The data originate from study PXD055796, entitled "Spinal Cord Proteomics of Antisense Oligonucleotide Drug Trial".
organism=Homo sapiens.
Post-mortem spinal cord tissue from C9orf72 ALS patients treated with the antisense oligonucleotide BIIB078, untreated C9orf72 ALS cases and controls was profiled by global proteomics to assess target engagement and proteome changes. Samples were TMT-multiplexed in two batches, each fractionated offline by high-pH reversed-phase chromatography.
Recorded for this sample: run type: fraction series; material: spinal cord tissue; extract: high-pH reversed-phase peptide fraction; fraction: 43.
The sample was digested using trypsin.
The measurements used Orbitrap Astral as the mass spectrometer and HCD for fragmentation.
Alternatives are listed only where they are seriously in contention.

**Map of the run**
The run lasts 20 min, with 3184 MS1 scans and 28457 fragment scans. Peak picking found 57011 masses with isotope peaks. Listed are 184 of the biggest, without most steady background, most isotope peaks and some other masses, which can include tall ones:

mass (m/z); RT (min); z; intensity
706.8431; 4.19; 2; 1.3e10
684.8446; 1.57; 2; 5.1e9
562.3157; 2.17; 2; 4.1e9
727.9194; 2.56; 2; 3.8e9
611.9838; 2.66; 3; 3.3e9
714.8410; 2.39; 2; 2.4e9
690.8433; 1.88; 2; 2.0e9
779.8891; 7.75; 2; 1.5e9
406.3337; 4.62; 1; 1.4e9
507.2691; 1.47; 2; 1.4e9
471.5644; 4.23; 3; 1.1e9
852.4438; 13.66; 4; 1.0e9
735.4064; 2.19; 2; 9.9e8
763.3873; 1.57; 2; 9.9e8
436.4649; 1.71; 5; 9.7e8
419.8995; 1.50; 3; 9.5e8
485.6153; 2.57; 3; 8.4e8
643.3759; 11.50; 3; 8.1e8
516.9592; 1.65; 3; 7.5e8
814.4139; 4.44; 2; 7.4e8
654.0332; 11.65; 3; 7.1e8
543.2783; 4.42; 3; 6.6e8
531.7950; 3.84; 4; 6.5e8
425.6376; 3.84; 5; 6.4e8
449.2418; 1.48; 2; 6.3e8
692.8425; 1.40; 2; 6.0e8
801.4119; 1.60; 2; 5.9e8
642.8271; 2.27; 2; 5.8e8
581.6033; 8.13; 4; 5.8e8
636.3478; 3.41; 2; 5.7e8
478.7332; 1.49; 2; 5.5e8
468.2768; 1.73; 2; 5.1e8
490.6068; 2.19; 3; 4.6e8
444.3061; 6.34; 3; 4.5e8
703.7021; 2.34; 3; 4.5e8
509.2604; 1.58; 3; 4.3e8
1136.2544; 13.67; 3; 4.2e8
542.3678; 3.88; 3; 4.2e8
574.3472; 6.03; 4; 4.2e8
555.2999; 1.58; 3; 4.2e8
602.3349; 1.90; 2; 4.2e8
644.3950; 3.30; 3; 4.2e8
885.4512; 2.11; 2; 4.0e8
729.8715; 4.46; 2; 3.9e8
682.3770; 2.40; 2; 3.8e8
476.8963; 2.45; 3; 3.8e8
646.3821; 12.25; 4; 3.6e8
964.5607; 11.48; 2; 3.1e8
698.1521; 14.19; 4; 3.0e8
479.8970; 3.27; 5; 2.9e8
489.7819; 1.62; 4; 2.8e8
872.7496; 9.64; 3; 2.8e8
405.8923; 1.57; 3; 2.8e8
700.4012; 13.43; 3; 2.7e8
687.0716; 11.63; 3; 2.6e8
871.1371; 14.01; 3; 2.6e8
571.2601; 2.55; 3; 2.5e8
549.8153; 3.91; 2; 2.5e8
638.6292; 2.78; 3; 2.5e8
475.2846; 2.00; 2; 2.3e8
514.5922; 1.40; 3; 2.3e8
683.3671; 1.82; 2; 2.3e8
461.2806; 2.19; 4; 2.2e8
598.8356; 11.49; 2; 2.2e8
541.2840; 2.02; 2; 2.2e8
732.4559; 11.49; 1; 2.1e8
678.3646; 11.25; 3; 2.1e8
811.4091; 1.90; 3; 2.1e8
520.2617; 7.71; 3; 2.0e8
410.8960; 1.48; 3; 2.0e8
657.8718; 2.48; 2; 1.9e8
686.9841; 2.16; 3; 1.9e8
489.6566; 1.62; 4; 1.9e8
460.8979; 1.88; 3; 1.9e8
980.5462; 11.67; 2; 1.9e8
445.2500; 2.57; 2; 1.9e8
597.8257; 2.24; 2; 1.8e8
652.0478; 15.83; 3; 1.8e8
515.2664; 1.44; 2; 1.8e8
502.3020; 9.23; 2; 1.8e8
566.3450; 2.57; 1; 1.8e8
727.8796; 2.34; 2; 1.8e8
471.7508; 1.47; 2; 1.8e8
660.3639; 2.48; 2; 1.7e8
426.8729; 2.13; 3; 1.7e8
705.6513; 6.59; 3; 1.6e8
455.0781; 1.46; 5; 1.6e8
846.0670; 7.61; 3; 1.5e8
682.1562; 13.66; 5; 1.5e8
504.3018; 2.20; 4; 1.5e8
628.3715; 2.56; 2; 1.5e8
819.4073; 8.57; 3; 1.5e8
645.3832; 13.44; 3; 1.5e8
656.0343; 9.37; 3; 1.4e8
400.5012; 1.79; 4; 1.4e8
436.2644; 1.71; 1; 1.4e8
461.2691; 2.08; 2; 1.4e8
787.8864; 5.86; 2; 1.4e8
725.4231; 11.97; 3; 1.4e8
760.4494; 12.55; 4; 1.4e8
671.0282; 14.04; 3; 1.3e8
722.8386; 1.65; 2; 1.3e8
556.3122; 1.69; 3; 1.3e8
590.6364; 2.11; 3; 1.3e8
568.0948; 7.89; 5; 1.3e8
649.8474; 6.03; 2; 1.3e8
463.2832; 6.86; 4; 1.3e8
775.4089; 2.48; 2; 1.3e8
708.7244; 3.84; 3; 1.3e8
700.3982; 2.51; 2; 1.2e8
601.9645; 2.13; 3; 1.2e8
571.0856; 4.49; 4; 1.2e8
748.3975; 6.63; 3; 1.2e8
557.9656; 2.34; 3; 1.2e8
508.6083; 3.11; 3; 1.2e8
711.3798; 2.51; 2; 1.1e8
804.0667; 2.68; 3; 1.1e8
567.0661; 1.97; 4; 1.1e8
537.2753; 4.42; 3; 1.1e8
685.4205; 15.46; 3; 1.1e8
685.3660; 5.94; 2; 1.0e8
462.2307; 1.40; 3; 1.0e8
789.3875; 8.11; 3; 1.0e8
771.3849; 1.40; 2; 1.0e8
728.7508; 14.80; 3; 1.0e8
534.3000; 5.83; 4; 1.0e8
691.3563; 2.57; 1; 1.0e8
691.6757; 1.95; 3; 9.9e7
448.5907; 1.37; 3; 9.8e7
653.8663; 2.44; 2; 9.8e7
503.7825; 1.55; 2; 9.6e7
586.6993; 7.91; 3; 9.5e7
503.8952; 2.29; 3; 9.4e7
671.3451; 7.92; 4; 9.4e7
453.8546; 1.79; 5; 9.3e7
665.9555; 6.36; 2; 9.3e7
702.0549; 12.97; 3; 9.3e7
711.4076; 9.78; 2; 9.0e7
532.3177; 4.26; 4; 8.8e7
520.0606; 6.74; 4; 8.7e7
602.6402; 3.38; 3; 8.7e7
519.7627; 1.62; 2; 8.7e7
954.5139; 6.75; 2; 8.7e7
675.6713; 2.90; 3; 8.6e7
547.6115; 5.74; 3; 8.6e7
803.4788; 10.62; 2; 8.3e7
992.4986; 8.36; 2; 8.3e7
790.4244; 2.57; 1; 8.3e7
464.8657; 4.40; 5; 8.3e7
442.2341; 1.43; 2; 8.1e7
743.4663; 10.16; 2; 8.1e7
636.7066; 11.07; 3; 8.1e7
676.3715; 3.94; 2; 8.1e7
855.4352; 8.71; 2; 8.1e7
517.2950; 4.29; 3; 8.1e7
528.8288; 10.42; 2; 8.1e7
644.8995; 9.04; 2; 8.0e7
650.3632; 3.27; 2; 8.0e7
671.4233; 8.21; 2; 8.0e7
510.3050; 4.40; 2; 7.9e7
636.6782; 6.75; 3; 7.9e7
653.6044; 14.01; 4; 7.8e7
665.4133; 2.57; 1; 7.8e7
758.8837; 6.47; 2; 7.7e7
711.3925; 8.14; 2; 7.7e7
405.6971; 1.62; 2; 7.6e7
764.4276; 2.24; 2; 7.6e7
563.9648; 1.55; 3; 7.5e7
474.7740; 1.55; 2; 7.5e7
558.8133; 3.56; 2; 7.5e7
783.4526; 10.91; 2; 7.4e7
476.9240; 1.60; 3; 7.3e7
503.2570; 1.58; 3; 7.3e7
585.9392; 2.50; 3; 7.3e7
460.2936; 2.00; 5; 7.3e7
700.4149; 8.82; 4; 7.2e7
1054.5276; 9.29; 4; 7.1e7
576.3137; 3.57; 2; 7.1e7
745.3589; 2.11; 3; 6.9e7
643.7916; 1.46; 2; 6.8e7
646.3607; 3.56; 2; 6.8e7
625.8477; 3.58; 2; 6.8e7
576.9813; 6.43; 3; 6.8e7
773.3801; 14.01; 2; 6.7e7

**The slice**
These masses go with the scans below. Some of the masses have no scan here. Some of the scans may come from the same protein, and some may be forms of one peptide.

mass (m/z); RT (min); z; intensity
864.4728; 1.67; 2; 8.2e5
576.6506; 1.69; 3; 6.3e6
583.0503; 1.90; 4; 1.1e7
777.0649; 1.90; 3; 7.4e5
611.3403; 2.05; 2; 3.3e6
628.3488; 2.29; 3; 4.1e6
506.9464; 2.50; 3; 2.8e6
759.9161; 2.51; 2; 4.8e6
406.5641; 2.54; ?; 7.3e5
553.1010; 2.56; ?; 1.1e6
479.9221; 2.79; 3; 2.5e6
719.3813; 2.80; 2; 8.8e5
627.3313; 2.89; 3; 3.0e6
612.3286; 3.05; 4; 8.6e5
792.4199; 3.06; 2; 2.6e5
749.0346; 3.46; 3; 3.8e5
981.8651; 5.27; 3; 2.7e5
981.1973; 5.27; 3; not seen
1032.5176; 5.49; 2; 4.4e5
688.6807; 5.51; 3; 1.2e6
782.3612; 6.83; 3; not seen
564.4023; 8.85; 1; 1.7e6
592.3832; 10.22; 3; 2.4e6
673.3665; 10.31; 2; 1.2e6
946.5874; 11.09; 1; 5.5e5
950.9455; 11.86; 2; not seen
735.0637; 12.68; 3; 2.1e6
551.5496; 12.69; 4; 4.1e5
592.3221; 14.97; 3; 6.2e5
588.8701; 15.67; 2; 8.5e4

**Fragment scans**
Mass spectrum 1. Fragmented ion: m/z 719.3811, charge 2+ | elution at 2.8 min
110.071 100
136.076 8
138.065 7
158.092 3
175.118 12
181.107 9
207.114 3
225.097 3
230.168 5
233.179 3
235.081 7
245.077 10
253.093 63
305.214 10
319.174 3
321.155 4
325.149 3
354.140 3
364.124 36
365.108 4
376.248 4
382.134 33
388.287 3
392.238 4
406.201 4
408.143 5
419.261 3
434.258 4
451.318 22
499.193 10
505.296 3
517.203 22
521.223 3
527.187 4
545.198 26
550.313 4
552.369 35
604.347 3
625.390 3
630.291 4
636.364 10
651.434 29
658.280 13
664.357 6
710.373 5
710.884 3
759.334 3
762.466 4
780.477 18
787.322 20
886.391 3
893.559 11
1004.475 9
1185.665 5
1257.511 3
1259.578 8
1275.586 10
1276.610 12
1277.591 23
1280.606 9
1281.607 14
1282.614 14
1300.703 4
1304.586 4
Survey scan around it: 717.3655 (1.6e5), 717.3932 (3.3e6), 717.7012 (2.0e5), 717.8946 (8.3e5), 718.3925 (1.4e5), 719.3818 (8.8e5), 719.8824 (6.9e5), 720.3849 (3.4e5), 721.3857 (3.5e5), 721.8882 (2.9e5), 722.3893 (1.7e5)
Ranked matches:
1) HDEYLEVTK(+304.21) (0.99)
From: Microtubule-associated protein 1A (MAP1A, P78559)
Matched peaks:
imm. H: 110.07
imm. Y: 136.08
a2: 225.10
b2-H2O: 235.08
int DE: 245.08
b2: 253.09
tag ion: 305.21
a3: 354.14
b3-H2O: 364.12
b3: 382.13
y1: 451.32
a4: 517.20
int DEYL: 521.22
b4-H2O: 527.19
b4: 545.20
y2: 552.37
y3: 651.43
b5: 658.28
precursor-H2O++: 710.37
y4-H2O: 762.47
y4: 780.48
b6: 787.32
b7: 886.39
y5: 893.56
y7: 1185.67
y8: 1300.70

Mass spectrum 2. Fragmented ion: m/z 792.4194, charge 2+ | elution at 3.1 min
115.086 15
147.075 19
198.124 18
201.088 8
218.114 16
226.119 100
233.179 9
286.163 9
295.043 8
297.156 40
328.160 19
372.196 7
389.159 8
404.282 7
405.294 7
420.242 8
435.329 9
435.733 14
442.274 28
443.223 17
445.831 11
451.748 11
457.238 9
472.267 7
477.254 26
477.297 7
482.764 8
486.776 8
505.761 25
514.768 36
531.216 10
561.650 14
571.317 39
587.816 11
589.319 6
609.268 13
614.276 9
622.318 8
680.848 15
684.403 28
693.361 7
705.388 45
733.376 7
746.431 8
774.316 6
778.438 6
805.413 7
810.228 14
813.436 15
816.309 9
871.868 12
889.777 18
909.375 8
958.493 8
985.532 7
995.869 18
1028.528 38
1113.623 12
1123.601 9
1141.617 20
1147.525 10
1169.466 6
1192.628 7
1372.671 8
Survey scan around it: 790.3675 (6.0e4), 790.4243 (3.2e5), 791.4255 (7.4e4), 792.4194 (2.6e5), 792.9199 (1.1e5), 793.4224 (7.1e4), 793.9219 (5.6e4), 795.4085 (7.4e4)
Ranked matches:
1) (+304.21)-HEIEGTGLPQAQ (0.99)
From: Protein Niban 2 (NIBAN2, Q96TA1)
Matched peaks:
y1: 147.08
y2-NH3: 201.09
y2: 218.11
int PQA: 297.16
y3-H2O: 328.16
b1: 442.27
y4: 443.22
b6-H2O++: 477.25
b7-H2O++: 505.76
b7++: 514.77
b2: 571.32
b3: 684.40
b4: 813.44
b7: 1028.53
a8: 1113.62
b8-H2O: 1123.60
b8: 1141.62

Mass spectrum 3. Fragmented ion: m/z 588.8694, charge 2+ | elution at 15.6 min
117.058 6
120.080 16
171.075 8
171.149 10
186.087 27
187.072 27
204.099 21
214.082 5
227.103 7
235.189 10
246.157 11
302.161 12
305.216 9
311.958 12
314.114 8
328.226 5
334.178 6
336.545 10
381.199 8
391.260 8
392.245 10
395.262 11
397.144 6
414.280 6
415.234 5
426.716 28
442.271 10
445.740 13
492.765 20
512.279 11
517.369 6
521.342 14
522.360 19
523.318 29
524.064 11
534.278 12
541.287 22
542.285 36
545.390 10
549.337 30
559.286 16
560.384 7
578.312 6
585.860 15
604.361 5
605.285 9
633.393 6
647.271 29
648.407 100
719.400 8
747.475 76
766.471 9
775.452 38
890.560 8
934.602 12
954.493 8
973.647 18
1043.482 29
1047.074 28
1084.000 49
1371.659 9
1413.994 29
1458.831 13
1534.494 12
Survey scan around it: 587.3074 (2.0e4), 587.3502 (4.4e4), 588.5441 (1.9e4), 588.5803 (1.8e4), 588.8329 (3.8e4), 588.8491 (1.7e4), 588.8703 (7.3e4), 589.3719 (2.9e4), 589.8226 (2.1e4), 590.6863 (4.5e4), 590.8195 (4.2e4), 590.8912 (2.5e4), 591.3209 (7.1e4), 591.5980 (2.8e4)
Ranked matches:
1) (+304.21)-MLVVLLQG (0.90)
From: Annexin A6 (ANXA6, P08133)
Matched peaks:
y2-H2O: 186.09
y2-NH3: 187.07
y2: 204.10
tag ion: 305.22
a2: 521.34
b2: 549.34
b3: 648.41
b4: 747.48
b6: 973.65

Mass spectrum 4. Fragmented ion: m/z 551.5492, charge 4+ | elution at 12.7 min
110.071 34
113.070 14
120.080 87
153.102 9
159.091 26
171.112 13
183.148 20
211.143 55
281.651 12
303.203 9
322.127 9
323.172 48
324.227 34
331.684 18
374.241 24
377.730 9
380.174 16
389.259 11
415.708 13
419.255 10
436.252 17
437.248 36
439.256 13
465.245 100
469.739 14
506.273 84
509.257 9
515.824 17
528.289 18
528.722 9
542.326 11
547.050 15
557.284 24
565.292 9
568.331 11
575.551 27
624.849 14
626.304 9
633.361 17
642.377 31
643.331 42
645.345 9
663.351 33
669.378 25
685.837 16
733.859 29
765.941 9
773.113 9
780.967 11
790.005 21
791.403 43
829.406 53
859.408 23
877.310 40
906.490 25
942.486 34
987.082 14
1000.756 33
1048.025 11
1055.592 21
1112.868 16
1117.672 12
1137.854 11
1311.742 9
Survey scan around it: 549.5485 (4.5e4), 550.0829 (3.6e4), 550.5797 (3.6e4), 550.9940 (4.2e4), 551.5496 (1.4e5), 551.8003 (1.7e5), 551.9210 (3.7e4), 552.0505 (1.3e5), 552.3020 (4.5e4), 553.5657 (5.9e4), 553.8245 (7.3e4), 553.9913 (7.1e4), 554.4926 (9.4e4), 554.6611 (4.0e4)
Ranked matches:
1) (+304.21)-C(+57.02)PTQFPLILWHPYAR (0.99)
From: Protein Niban 2 (NIBAN2, Q96TA1)
Matched peaks:
imm. H: 110.07
imm. F: 120.08
imm. W: 159.09
int PL-CO: 183.15
int PL: 211.14
int PLI: 324.23
a1: 437.25
b1: 465.25
y4: 506.27
y8++: 528.29
precursor-H2O++++: 547.05
y10-NH3++: 624.85
y5-NH3: 626.30
y10++: 633.36
y5: 643.33
b3-H2O: 645.35
b3: 663.35
b4: 791.40
y6: 829.41
y7: 942.49
y8: 1055.59

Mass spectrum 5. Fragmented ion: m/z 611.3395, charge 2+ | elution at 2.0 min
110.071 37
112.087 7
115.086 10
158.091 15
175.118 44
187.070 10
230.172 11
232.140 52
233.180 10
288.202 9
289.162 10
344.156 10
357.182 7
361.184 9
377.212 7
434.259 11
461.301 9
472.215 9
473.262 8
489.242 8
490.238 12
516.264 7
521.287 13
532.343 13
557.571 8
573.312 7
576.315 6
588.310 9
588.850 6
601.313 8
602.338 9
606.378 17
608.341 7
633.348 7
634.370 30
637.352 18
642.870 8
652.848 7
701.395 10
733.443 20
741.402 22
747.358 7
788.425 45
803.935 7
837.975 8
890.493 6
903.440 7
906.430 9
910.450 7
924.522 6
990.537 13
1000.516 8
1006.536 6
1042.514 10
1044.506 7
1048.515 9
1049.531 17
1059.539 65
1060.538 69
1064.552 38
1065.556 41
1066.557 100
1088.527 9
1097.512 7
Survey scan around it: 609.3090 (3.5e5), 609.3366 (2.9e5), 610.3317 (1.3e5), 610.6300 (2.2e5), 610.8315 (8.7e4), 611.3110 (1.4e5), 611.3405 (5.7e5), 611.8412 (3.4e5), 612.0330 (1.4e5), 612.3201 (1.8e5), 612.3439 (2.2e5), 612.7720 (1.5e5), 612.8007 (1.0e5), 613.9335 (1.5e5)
Ranked matches:
1) (+304.21)-ESLVQEGR (0.99)
From: Microtubule-associated protein 1A (MAP1A, P78559)
Matched peaks:
imm. R-NH3: 112.09
y1-NH3: 158.09
y1: 175.12
y2: 232.14
y3-NH3: 344.16
y3: 361.18
b1: 434.26
y4-NH3: 472.22
y4: 489.24
b2: 521.29
y5: 588.31
precursor-H2O++: 602.34
a3: 606.38
b3: 634.37
y6: 701.40
b4: 733.44
y7: 788.43
b6: 990.54

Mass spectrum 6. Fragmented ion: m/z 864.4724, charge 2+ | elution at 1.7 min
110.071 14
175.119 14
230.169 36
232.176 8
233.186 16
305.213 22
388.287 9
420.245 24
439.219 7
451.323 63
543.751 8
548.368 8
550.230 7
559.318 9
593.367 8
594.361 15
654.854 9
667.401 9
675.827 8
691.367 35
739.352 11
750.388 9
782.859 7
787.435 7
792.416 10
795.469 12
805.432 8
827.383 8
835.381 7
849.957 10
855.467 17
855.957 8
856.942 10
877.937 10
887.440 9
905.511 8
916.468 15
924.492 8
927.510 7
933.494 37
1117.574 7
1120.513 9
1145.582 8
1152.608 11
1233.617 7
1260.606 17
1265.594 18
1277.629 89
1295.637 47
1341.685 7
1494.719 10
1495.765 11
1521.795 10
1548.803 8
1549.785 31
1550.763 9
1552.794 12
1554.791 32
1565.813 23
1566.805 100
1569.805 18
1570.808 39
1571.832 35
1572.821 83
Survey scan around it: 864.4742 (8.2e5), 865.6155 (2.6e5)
Ranked matches:
1) (+304.21)-DRDLEQTDK(+304.21) (0.99)
From: Microtubule-associated protein 1A (MAP1A, P78559)
Matched peaks:
tag ion: 305.21
b1: 420.25
y1: 451.32
b2-NH3: 559.32
y8++: 654.85
y3: 667.40
b3: 691.37
b4-NH3: 787.44
y4: 795.47
precursor-H2O++: 855.47
precursor-NH3++: 855.96
b5-NH3: 916.47
y5: 924.49
b5: 933.49
b7-NH3: 1145.58
y7: 1152.61
b8-NH3: 1260.61
b8: 1277.63

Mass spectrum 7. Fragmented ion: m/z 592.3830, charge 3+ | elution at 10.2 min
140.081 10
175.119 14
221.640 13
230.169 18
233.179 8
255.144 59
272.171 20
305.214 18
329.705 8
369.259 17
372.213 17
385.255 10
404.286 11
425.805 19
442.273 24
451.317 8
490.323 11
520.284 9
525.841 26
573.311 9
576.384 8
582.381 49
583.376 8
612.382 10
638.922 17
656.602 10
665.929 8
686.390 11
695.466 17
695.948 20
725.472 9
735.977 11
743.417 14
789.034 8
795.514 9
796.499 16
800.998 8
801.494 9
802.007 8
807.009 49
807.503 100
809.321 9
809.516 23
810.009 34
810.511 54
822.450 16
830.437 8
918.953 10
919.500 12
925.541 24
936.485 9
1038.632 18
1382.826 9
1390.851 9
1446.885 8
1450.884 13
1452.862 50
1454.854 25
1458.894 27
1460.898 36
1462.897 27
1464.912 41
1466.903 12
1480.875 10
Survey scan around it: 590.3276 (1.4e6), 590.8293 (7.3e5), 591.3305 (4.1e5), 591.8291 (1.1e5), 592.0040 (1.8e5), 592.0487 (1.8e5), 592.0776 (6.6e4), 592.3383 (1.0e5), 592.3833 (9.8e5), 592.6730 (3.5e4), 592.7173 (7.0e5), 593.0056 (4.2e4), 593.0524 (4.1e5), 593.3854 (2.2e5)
Ranked matches:
1) (+304.21)-K(+304.21)IEALLNLPR (0.99)
From: Complex I assembly factor TIMMDC1, mitochondrial (TIMMDC1, Q9NPL8)
Matched peaks:
y1: 175.12
y2-NH3: 255.14
y2: 272.17
tag ion: 305.21
b1++: 369.26
y3: 385.26
b2++: 425.81
b3++: 490.32
b4++: 525.84
b5++: 582.38
y5: 612.38
b6++: 638.92
b7++: 695.95
y6: 725.47
y7: 796.50
y8: 925.54
y9: 1038.63

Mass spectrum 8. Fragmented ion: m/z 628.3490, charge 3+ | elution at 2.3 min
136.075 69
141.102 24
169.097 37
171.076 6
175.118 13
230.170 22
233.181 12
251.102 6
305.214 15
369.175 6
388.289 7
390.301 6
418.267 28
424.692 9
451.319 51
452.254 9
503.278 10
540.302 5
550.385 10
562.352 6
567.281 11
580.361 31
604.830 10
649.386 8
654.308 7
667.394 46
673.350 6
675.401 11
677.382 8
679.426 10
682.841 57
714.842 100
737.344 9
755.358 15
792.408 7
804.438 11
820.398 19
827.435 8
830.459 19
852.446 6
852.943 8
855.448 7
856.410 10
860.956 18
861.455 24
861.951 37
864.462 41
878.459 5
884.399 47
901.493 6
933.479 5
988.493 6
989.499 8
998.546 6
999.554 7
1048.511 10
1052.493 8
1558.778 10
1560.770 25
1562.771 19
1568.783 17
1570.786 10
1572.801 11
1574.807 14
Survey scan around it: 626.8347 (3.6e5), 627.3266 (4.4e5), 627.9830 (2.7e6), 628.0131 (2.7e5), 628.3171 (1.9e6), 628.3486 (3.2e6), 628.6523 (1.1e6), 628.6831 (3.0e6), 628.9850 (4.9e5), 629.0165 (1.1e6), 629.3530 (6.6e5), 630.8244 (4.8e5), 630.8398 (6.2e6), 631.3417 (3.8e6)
Ranked matches:
1) (+304.21)-LQEEEDREVK(+304.21) (0.90)
From: Ras association domain-containing protein 2 (RASSF2, P50749)
Matched peaks:
tag ion: 305.21
a1: 390.30
y4++: 418.27
y1: 451.32
y6++: 540.30
y2: 550.39
y7++: 604.83
b3: 675.40
y3: 679.43
b4: 804.44
b5: 933.48
b6: 1048.51
Likely co-fragmented peptide: (+304.21)-M(+15.99)DSTEPAYSEK(+304.21)/3 at m/z 627.98, with y2 580.36, b3 654.31, y3 667.39, b4 755.36, y4 830.46, b5 884.40, y5 901.49, y6 998.55

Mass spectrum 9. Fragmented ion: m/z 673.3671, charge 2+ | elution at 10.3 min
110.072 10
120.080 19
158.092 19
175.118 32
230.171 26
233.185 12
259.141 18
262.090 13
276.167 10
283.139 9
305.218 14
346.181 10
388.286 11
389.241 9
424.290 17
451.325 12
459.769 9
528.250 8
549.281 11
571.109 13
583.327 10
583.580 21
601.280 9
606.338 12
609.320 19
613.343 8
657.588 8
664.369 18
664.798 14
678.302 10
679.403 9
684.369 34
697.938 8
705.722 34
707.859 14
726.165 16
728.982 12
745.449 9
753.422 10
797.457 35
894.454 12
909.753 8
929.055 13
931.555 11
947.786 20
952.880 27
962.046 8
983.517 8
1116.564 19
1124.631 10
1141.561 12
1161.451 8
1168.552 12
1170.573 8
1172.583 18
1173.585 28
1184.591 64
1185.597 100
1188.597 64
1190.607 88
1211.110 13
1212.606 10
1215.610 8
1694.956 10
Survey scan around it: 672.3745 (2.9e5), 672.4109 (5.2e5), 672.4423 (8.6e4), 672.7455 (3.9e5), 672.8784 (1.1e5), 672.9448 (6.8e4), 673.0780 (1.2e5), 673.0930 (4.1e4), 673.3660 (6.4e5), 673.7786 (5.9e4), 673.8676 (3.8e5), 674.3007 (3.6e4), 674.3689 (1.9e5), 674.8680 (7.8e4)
Ranked matches:
1) (+304.21)-FMTILC(+57.02)TR (0.99)
From: Annexin A6 (ANXA6, P08133)
Matched peaks:
imm. F: 120.08
y1-NH3: 158.09
y1: 175.12
y2-NH3: 259.14
y2: 276.17
a1: 424.29
y4: 549.28
b2: 583.33
precursor-H2O++: 664.37
b3: 684.37
b4: 797.46
y7: 894.45

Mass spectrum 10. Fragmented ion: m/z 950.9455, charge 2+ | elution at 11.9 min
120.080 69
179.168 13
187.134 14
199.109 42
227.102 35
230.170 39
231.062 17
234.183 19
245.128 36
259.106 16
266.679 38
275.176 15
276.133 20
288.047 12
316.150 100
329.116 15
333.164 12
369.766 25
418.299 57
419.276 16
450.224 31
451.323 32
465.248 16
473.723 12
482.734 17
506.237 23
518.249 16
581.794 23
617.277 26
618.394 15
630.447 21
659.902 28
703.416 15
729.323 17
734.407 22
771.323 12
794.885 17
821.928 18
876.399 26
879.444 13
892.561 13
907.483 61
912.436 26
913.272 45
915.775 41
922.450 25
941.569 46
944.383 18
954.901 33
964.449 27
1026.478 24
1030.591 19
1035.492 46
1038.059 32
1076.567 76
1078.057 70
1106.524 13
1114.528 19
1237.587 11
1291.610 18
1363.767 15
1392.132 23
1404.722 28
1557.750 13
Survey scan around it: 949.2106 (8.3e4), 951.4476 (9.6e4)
Ranked matches:
1) (+304.21)-LSGGDDDAAGQFFPEA (0.85)
From: Annexin A6 (ANXA6, P08133)
Matched peaks:
imm. F: 120.08
y3: 316.15
b1: 418.30
b5: 734.41
b7: 964.45
b8: 1035.49
b9: 1106.52
b11: 1291.61

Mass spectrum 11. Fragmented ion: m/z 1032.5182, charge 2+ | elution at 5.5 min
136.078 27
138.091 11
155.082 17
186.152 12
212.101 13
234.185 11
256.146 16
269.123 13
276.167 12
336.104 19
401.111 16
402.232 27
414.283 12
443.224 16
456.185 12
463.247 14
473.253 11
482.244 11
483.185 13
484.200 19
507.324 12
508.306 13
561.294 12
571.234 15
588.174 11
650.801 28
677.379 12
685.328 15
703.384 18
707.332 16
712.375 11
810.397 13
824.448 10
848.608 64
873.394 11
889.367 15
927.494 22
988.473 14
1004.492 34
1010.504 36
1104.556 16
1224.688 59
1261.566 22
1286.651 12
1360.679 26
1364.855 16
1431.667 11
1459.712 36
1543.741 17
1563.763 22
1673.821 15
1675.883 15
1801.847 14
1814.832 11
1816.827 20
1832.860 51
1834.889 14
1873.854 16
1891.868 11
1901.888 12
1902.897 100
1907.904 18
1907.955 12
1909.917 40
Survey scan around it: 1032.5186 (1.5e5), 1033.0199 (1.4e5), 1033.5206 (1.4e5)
Ranked matches:
1) (+304.21)-GQDVVQEWQETSPTR (0.90)
From: Microtubule-associated protein 1A (MAP1A, P78559)
Matched peaks:
y2: 276.17
y4-NH3: 443.22
y5: 561.29
y8: 1004.49
y10: 1261.57
y12: 1459.71
b12-H2O: 1673.82

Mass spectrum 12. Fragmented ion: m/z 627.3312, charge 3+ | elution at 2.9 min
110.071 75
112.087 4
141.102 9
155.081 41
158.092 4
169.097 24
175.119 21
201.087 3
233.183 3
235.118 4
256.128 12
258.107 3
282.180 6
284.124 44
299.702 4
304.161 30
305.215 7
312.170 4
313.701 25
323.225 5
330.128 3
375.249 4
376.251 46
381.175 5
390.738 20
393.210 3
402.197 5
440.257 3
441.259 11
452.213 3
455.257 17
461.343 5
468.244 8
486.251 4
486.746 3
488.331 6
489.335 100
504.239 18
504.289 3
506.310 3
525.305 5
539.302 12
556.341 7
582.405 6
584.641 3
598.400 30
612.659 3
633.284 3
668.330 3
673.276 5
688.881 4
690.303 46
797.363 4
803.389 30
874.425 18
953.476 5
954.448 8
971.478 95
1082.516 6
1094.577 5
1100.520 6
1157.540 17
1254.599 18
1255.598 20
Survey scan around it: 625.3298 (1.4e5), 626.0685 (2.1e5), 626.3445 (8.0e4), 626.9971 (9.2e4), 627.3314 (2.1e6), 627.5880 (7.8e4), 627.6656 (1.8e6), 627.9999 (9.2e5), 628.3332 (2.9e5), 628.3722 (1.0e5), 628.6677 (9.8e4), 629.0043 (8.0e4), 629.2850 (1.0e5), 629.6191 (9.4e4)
Ranked matches:
1) (+304.21)-ALHPGEPALGEAEER (0.99)
From: Microtubule-associated protein 1A (MAP1A, P78559)
Matched peaks:
imm. H: 110.07
imm. R-NH3: 112.09
int PA-CO: 141.10
int PG: 155.08
y1-NH3: 158.09
int PA: 169.10
y1: 175.12
int EA: 201.09
int HP: 235.12
int GEA: 258.11
int PAL: 282.18
int PGE: 284.12
y2: 304.16
tag ion: 305.22
b3++: 313.70
int EAE: 330.13
b1: 376.25
int PGEP: 381.18
b5++: 390.74
y7++: 402.20
int PGEPA: 452.21
b6++: 455.26
a2: 461.34
int PALGE: 468.24
b2: 489.34
y4: 504.24
b8++: 539.30
a3: 598.40
y5: 633.28
y6-NH3: 673.28
b11++: 688.88
y6: 690.30
y7: 803.39
y8: 874.43
y9-H2O: 953.48
y9-NH3: 954.45
y9: 971.48
y10-H2O: 1082.52
y10: 1100.52
y11: 1157.54
y12: 1254.60
y12 M+1: 1255.60

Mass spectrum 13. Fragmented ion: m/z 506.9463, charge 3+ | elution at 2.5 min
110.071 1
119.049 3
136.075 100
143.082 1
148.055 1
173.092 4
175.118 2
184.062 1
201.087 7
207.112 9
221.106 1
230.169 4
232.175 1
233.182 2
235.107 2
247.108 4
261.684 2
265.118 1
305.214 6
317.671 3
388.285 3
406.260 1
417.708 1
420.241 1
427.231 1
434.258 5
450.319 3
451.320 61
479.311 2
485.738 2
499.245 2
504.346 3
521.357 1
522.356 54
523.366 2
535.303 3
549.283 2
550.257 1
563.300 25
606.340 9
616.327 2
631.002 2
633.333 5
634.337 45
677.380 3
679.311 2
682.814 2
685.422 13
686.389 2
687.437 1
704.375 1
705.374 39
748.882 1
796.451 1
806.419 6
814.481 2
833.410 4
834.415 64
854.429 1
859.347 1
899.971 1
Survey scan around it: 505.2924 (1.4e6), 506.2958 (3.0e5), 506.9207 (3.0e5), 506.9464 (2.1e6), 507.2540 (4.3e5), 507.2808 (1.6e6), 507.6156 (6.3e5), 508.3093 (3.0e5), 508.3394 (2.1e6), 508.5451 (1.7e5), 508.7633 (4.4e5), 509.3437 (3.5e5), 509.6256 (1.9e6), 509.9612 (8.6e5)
Ranked matches:
1) (+304.21)-EEAAEYAK(+304.21) (0.99)
From: Small ribosomal subunit protein eS6 (RPS6, P62753)
Matched peaks:
imm. Y: 136.08
int AA: 143.08
int EA-CO: 173.09
int EA: 201.09
int YA-CO: 207.11
int YA: 235.11
y2++: 261.68
tag ion: 305.21
a1: 406.26
b1: 434.26
y1: 451.32
y2-H2O: 504.35
y2: 522.36
a2: 535.30
b2: 563.30
a3: 606.34
b3-H2O: 616.33
b3: 634.34
a4: 677.38
y3: 685.42
b4: 705.37
y4-H2O: 796.45
a5: 806.42
b5: 834.42

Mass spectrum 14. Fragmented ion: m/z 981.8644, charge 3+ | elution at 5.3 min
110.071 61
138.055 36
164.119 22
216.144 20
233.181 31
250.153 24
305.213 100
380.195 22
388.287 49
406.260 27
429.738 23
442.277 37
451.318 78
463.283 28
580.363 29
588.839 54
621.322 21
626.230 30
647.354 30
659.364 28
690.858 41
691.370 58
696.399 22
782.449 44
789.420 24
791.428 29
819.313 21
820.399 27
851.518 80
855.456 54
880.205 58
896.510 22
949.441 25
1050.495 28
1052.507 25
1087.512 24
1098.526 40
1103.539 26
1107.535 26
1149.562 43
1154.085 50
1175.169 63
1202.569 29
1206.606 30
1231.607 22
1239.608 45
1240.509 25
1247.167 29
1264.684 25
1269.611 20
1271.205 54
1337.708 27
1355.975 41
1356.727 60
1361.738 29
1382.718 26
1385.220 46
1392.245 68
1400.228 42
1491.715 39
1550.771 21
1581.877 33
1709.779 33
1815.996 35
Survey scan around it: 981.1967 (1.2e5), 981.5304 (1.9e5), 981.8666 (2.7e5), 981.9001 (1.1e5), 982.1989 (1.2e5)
Ranked matches:
1) (+304.21)-EDAAEETVK(+304.21)PGPEEGTLEK(+304.21) via the M+2 peak (0.99)
From: Microtubule-associated protein 1A (MAP1A, P78559)
Matched peaks:
tag ion: 305.21
a1: 406.26
y1: 451.32
y2: 580.36
b4: 691.37
b9++: 791.43
b5: 820.40
y5: 851.52
b6: 949.44
b7: 1050.50
b8: 1149.56
b9: 1581.88
b12-NH3: 1816.00

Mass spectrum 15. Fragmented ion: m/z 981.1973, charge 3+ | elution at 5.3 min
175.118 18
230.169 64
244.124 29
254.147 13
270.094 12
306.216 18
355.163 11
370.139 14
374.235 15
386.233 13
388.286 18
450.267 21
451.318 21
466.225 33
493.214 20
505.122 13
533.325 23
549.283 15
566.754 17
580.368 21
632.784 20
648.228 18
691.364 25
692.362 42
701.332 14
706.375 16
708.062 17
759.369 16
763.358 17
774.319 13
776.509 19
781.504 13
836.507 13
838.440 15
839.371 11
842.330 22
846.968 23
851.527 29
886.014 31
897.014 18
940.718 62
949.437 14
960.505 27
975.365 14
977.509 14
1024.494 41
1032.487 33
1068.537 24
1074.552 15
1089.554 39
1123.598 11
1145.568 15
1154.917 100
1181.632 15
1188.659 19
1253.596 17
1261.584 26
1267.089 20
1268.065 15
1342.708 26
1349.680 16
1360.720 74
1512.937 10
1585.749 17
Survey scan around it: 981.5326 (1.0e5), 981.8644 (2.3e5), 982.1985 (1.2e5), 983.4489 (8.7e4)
Ranked matches:
1) (+304.21)-EDAAEETVK(+304.21)PGPEEGTLEK(+304.21) (0.99)
From: Microtubule-associated protein 1A (MAP1A, P78559)
Matched peaks:
y1: 451.32
b2: 549.28
y2: 580.37
b4: 691.36
y5: 851.53
y11++: 897.01
b6: 949.44
b7-H2O: 1032.49
b15++: 1074.55
b17++: 1181.63
y8-H2O: 1188.66
y10-H2O: 1342.71
y10: 1360.72

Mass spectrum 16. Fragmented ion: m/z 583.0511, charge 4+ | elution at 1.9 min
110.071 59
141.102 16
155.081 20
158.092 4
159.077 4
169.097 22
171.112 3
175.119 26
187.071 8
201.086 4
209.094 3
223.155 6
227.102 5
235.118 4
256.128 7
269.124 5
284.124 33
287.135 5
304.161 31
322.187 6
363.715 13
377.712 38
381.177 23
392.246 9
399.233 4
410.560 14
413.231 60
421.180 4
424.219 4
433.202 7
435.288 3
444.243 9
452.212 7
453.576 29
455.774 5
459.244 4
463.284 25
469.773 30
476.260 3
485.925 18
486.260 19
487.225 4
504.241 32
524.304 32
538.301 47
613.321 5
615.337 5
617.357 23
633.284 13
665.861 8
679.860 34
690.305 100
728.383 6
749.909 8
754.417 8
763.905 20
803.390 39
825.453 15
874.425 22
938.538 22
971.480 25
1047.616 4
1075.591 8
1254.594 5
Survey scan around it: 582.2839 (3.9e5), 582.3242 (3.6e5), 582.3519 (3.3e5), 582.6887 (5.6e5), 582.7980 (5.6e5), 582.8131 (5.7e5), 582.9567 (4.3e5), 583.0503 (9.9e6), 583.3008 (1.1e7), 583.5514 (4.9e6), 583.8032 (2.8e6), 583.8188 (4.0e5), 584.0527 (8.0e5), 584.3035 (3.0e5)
Against scan 12, this peptide measures about 449.20 Da heavier. The peaks in common include that scan's y2, y4, y5, y6, y7, y8, y9 and y12. Shifted by that mass, divided by the ion's charge: that scan's b1 to 825.45 (b6 here), b2 to 938.54 (b7 here), b3++ to 538.30 (b8++ here), b5++ to 615.34 (b10++ here), b6++ to 679.86 (b11++ here).
Ranked matches:
1) (+304.21)-SAPGHALHPGEPALGEAEER (0.99)
From: Microtubule-associated protein 1A (MAP1A, P78559)
Matched peaks:
imm. H: 110.07
int AP-CO: 141.10
int PG: 155.08
y1-NH3: 158.09
int GE-CO: 159.08
int AP: 169.10
int LG: 171.11
y1: 175.12
int GE: 187.07
int EA: 201.09
int EP-H2O: 209.09
int EP: 227.10
int HP: 235.12
int PGE: 284.12
y2-NH3: 287.14
y2: 304.16
int HAL: 322.19
b5++: 377.71
int PGEP: 381.18
b1: 392.25
b10+++: 410.56
b6++: 413.23
int HPGE: 421.18
y3: 433.20
a2: 435.29
int PGEPA: 452.21
b11+++: 453.58
int HALH: 459.24
b2: 463.28
b7++: 469.77
int PGHAL: 476.26
b12+++: 485.93
b12+++ M+1: 486.26
y4: 504.24
b8++: 538.30
int PGHALH: 613.32
b10++: 615.34
b4: 617.36
y5: 633.28
b11++: 679.86
y6: 690.31
b12++: 728.38
b5: 754.42
b13++: 763.91
y7: 803.39
b6: 825.45
y8: 874.43
b7: 938.54
y9: 971.48
b8: 1075.59
y12: 1254.59

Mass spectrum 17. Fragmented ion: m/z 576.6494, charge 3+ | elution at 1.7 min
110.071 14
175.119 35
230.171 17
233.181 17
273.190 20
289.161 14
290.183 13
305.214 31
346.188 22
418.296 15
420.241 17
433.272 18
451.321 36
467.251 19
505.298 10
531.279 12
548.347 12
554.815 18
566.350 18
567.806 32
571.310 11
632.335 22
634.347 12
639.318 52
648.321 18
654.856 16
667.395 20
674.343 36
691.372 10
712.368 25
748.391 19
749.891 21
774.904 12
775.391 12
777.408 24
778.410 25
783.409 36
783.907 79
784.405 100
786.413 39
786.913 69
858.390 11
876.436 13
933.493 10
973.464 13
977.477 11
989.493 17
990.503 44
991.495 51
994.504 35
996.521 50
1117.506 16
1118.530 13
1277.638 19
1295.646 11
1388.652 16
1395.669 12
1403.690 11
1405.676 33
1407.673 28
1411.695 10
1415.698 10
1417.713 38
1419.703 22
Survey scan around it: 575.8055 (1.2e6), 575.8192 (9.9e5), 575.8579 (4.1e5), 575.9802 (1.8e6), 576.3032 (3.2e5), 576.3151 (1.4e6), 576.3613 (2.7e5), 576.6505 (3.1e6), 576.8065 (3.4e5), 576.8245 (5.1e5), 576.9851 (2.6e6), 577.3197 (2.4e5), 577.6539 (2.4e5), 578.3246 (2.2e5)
The same neutral mass as scan 6, in a different charge state and at about the same time. The peaks in common include that scan's b1, b3, b5, b8, y1, y3 and y8++.
Ranked matches:
1) (+304.21)-DRDLEQTDK(+304.21) (0.98)
From: Microtubule-associated protein 1A (MAP1A, P78559)
Matched peaks:
tag ion: 305.21
b3++: 346.19
b1: 420.24
y1: 451.32
b5++: 467.25
b6++: 531.28
a2: 548.35
y2: 566.35
y7-H2O++: 567.81
b8++: 639.32
y8++: 654.86
y3: 667.40
b3-NH3: 674.34
b3: 691.37
b5: 933.49
b8: 1277.64

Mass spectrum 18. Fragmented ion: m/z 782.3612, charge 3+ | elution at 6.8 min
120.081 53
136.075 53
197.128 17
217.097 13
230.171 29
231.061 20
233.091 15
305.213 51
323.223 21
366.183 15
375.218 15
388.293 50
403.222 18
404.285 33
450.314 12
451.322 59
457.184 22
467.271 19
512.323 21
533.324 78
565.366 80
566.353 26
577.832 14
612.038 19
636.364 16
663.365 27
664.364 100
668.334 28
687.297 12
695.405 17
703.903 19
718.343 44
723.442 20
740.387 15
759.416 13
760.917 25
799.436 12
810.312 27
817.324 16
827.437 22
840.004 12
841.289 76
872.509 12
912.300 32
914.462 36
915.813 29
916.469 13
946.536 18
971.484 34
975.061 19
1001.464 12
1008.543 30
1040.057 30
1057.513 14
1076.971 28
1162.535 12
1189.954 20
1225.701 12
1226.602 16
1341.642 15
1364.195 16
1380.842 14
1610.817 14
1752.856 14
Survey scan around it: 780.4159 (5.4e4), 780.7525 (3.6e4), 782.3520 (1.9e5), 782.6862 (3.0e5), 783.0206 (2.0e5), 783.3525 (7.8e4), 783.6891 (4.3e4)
Ranked matches:
1) (+304.21)-VEMYSGSDDDDDFNK(+304.21) (0.99)
From: Eukaryotic translation initiation factor 5B (EIF5B, O60841)
Matched peaks:
imm. F: 120.08
imm. Y: 136.08
tag ion: 305.21
b1: 404.29
y1: 451.32
b2: 533.32
y2: 565.37
a3: 636.36
b3: 664.36
y3-NH3: 695.41
a4: 799.44
b4: 827.44
b5: 914.46
b6: 971.48
y6: 1057.51

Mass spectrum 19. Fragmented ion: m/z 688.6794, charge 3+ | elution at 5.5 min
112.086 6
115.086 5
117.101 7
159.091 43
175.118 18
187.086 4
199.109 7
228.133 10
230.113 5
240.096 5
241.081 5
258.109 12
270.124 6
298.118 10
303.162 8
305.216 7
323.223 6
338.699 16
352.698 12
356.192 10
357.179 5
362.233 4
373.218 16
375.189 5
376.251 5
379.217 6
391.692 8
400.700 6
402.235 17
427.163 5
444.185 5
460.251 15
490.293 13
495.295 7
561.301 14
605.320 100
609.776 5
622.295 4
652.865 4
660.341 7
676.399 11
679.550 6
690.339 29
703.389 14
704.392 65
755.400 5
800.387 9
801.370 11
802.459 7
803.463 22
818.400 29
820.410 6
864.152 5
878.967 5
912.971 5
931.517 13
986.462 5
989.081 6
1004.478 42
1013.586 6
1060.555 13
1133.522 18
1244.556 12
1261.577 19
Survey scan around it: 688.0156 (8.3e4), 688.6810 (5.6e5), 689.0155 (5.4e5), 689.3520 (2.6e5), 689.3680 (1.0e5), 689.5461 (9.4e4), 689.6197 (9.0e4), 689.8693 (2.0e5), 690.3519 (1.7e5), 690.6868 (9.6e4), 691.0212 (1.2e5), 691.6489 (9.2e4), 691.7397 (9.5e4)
The same neutral mass as scan 11, in a different charge state and at about the same time. Shared peaks include that scan's y5, y8 and y10.
Ranked matches:
1) (+304.21)-GQDVVQEWQETSPTR (0.99)
From: Microtubule-associated protein 1A (MAP1A, P78559)
Matched peaks:
imm. R-NH3: 112.09
imm. W: 159.09
y1: 175.12
int PT: 199.11
int VQ: 228.13
int QE-CO: 230.11
int QE-H2O: 240.10
int QE: 258.11
tag ion: 305.22
y3-NH3: 356.19
b1: 362.23
y3: 373.22
y7-H2O++: 400.70
int QEW: 444.19
y4: 460.25
b2: 490.29
y5: 561.30
b3: 605.32
y10-H2O++: 622.30
y6: 690.34
b4: 704.39
y7-H2O: 800.39
y7-NH3: 801.37
b5: 803.46
y7: 818.40
b6: 931.52
y8-H2O: 986.46
y8: 1004.48
b7: 1060.56
y9: 1133.52
y10-NH3: 1244.56
y10: 1261.58

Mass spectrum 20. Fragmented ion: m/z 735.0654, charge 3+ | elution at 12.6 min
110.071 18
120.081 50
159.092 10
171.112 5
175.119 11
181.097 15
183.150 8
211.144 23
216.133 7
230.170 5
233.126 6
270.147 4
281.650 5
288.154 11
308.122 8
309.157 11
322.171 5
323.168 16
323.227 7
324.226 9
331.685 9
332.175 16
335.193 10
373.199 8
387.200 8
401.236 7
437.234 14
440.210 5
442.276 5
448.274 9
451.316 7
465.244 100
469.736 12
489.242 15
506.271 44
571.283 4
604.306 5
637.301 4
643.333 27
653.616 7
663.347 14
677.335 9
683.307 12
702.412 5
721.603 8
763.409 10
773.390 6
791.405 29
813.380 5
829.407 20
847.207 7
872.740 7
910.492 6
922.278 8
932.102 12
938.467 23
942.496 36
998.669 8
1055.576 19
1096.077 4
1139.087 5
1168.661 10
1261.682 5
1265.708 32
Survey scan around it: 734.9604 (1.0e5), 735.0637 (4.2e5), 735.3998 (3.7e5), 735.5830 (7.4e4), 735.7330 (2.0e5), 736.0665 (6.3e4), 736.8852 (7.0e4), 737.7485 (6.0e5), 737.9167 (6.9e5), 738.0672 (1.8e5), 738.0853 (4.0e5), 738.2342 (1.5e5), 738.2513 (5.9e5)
Same neutral mass as scan 4, at another charge and at about the same time. Shared peaks include scan 4's b1, b3, b4, y4, y5, y6, y7 and y8.
Ranked matches:
1) (+304.21)-C(+57.02)PTQFPLILWHPYAR (0.99)
From: Protein Niban 2 (NIBAN2, Q96TA1)
Matched peaks:
imm. H: 110.07
imm. F: 120.08
imm. W: 159.09
y1: 175.12
int PL-CO: 183.15
int PL: 211.14
y5++: 322.17
int PLI: 324.23
b1: 465.24
y4-NH3: 489.24
y4: 506.27
int PTQFP: 571.28
y5: 643.33
b3: 663.35
a4: 763.41
b4-H2O: 773.39
b4: 791.41
y6: 829.41
b5: 938.47
y7: 942.50
y8: 1055.58
y9: 1168.66
b8: 1261.68
y10: 1265.71

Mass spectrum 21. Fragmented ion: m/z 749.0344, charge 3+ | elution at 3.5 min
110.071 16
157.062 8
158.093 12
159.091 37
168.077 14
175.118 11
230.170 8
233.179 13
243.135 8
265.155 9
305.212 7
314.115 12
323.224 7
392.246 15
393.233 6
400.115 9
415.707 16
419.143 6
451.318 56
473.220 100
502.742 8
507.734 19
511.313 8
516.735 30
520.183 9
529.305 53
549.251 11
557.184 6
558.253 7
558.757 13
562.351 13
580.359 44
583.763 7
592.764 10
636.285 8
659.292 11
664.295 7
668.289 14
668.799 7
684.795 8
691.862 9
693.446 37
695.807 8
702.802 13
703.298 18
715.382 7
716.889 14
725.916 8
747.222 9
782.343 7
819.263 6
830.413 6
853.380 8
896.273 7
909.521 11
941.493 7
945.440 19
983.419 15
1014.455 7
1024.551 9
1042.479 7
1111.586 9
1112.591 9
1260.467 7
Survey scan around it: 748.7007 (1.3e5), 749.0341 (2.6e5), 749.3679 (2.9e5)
Ranked matches:
1) (+304.21)-SHWDDSTSDSELEK(+304.21) via the M+1 peak (0.99)
From: Microtubule-associated protein 1A (MAP1A, P78559)
Matched peaks:
imm. H: 110.07
imm. W: 159.09
int EL: 243.14
b2++: 265.16
tag ion: 305.21
b1: 392.25
b4++: 415.71
int DDST: 419.14
y1: 451.32
b5++: 473.22
b6-H2O++: 507.73
b6++: 516.74
b2: 529.31
b7-H2O++: 558.25
b7-H2O++ M+1: 558.76
y2-H2O: 562.35
y2: 580.36
b9-H2O++: 659.29
b9++: 668.29
y3: 693.45
b10-H2O++: 702.80
b10-H2O++ M+1: 703.30
b3: 715.38
b4: 830.41
y5: 909.52
b5: 945.44
b6-H2O: 1014.46
y6: 1024.55
y7: 1111.59
y7 M+1: 1112.59

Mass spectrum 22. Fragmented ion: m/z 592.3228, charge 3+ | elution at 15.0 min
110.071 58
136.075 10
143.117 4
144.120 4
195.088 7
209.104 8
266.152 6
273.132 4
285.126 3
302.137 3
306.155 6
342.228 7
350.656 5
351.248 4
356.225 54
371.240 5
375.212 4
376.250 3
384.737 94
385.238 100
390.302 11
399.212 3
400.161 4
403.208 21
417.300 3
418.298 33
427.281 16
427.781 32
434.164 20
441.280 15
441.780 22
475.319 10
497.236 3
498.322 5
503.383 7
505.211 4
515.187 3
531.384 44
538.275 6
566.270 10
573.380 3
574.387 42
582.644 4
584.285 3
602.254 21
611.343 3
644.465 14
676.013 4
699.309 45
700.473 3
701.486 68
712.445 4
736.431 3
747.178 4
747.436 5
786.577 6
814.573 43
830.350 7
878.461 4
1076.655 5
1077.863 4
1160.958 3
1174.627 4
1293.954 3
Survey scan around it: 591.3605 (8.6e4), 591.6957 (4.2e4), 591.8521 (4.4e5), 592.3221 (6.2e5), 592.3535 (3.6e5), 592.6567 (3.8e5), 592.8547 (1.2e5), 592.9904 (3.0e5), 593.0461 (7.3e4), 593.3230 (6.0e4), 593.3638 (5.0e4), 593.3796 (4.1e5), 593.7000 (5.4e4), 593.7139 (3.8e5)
Ranked matches:
1) (+304.21)-LILGLMMPPAHYD (0.99)
From: Annexin A6 (ANXA6, P08133)
Matched peaks:
imm. H: 110.07
imm. Y: 136.08
int AH: 209.10
int PPA: 266.15
int PAH: 306.16
a1: 390.30
int PPAH: 403.21
b1: 418.30
y3: 434.16
a2: 503.38
y4: 505.21
b2: 531.38
int PPAHY: 566.27
y5: 602.25
b3: 644.47
y6: 699.31
b4: 701.49
a5: 786.58
b5: 814.57
y7: 830.35
b7: 1076.66

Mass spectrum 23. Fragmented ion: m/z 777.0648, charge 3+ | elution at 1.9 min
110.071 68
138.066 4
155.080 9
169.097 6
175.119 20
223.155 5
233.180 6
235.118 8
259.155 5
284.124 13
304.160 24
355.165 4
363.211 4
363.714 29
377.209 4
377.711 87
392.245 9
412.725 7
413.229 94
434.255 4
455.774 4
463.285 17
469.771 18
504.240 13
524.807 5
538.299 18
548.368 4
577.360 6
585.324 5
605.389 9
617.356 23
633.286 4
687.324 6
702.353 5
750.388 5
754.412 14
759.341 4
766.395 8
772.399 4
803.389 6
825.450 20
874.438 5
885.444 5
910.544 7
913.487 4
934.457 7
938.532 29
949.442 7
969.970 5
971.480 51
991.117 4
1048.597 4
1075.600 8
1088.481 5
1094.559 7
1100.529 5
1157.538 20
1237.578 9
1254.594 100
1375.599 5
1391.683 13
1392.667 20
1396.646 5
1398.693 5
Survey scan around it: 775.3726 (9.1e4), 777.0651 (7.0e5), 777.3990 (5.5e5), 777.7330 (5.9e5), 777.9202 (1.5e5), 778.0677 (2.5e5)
Same neutral mass as scan 16, in a different charge state and at about the same time. Recurring here: scan 16's y1, y2, y4, y5, y7, y8, y9 and y12.
Ranked matches:
1) (+304.21)-SAPGHALHPGEPALGEAEER (0.99)
From: Microtubule-associated protein 1A (MAP1A, P78559)
Matched peaks:
imm. H: 110.07
int PG: 155.08
int AP: 169.10
y1: 175.12
int HP: 235.12
int PGE: 284.12
y2: 304.16
b5++: 377.71
b1: 392.25
b6++: 413.23
b2: 463.29
b7++: 469.77
y4: 504.24
b8++: 538.30
b4: 617.36
y5: 633.29
y13-H2O++: 687.32
b5: 754.41
y7: 803.39
b6: 825.45
y8: 874.44
y17++: 885.44
a7: 910.54
b16++: 913.49
b7: 938.53
y9: 971.48
b8: 1075.60
y10: 1100.53
y11: 1157.54
y12-NH3: 1237.58
y12: 1254.59

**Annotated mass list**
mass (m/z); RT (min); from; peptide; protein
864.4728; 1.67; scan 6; (+304.21)-DRDLEQTDK(+304.21); MAP1A
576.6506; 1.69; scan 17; (+304.21)-DRDLEQTDK(+304.21); MAP1A
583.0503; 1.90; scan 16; (+304.21)-SAPGHALHPGEPALGEAEER; MAP1A
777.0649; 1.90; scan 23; (+304.21)-SAPGHALHPGEPALGEAEER; MAP1A
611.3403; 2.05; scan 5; (+304.21)-ESLVQEGR; MAP1A
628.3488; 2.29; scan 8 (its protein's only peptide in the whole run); (+304.21)-LQEEEDREVK(+304.21); RASSF2 (rests on one peptide)
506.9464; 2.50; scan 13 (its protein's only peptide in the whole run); (+304.21)-EEAAEYAK(+304.21); RPS6 (rests on one peptide)
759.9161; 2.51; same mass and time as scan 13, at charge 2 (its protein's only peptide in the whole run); (+304.21)-EEAAEYAK(+304.21); RPS6 (rests on one peptide)
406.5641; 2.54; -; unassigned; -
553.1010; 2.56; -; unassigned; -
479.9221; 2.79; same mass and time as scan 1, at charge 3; HDEYLEVTK(+304.21); MAP1A
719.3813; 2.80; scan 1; HDEYLEVTK(+304.21); MAP1A
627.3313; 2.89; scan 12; (+304.21)-ALHPGEPALGEAEER; MAP1A
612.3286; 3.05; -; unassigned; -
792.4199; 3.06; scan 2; (+304.21)-HEIEGTGLPQAQ; NIBAN2
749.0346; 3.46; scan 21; (+304.21)-SHWDDSTSDSELEK(+304.21) via the M+1 peak; MAP1A
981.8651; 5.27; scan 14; (+304.21)-EDAAEETVK(+304.21)PGPEEGTLEK(+304.21) via the M+2 peak; MAP1A
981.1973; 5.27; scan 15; (+304.21)-EDAAEETVK(+304.21)PGPEEGTLEK(+304.21); MAP1A
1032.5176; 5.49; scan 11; (+304.21)-GQDVVQEWQETSPTR; MAP1A
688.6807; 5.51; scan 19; (+304.21)-GQDVVQEWQETSPTR; MAP1A
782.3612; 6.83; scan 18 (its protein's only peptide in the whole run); (+304.21)-VEMYSGSDDDDDFNK(+304.21); EIF5B (rests on one peptide)
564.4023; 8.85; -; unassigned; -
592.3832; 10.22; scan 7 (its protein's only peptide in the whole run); (+304.21)-K(+304.21)IEALLNLPR; TIMMDC1 (rests on one peptide)
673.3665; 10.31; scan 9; (+304.21)-FMTILC(+57.02)TR; ANXA6
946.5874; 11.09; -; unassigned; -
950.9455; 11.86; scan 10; (+304.21)-LSGGDDDAAGQFFPEA; ANXA6
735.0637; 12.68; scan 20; (+304.21)-C(+57.02)PTQFPLILWHPYAR; NIBAN2
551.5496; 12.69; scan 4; (+304.21)-C(+57.02)PTQFPLILWHPYAR; NIBAN2
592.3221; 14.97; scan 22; (+304.21)-LILGLMMPPAHYD; ANXA6
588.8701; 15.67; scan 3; (+304.21)-MLVVLLQG; ANXA6

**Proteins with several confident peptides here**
- Scans 1, 5, 6, 11, 12, 14, 15, 16, 17, 19, 21 and 23: 8 peptides of Microtubule-associated protein 1A (MAP1A, P78559). These scans cover residues 964-983, 1042-1060, 1520-1528, 1625-1632, 1643-1657, 2099-2112 and 2214-2222 of its 2803 residues.
- Scans 2, 4 and 20: 2 peptides of Protein Niban 2 (NIBAN2, Q96TA1). These scans cover residues 46-57 and 154-168 of its 746 residues.
- Scans 3, 9, 10 and 22: 4 peptides of Annexin A6 (ANXA6, P08133). These scans cover residues 157-164, 320-335, 428-440 and 547-554 of its 673 residues.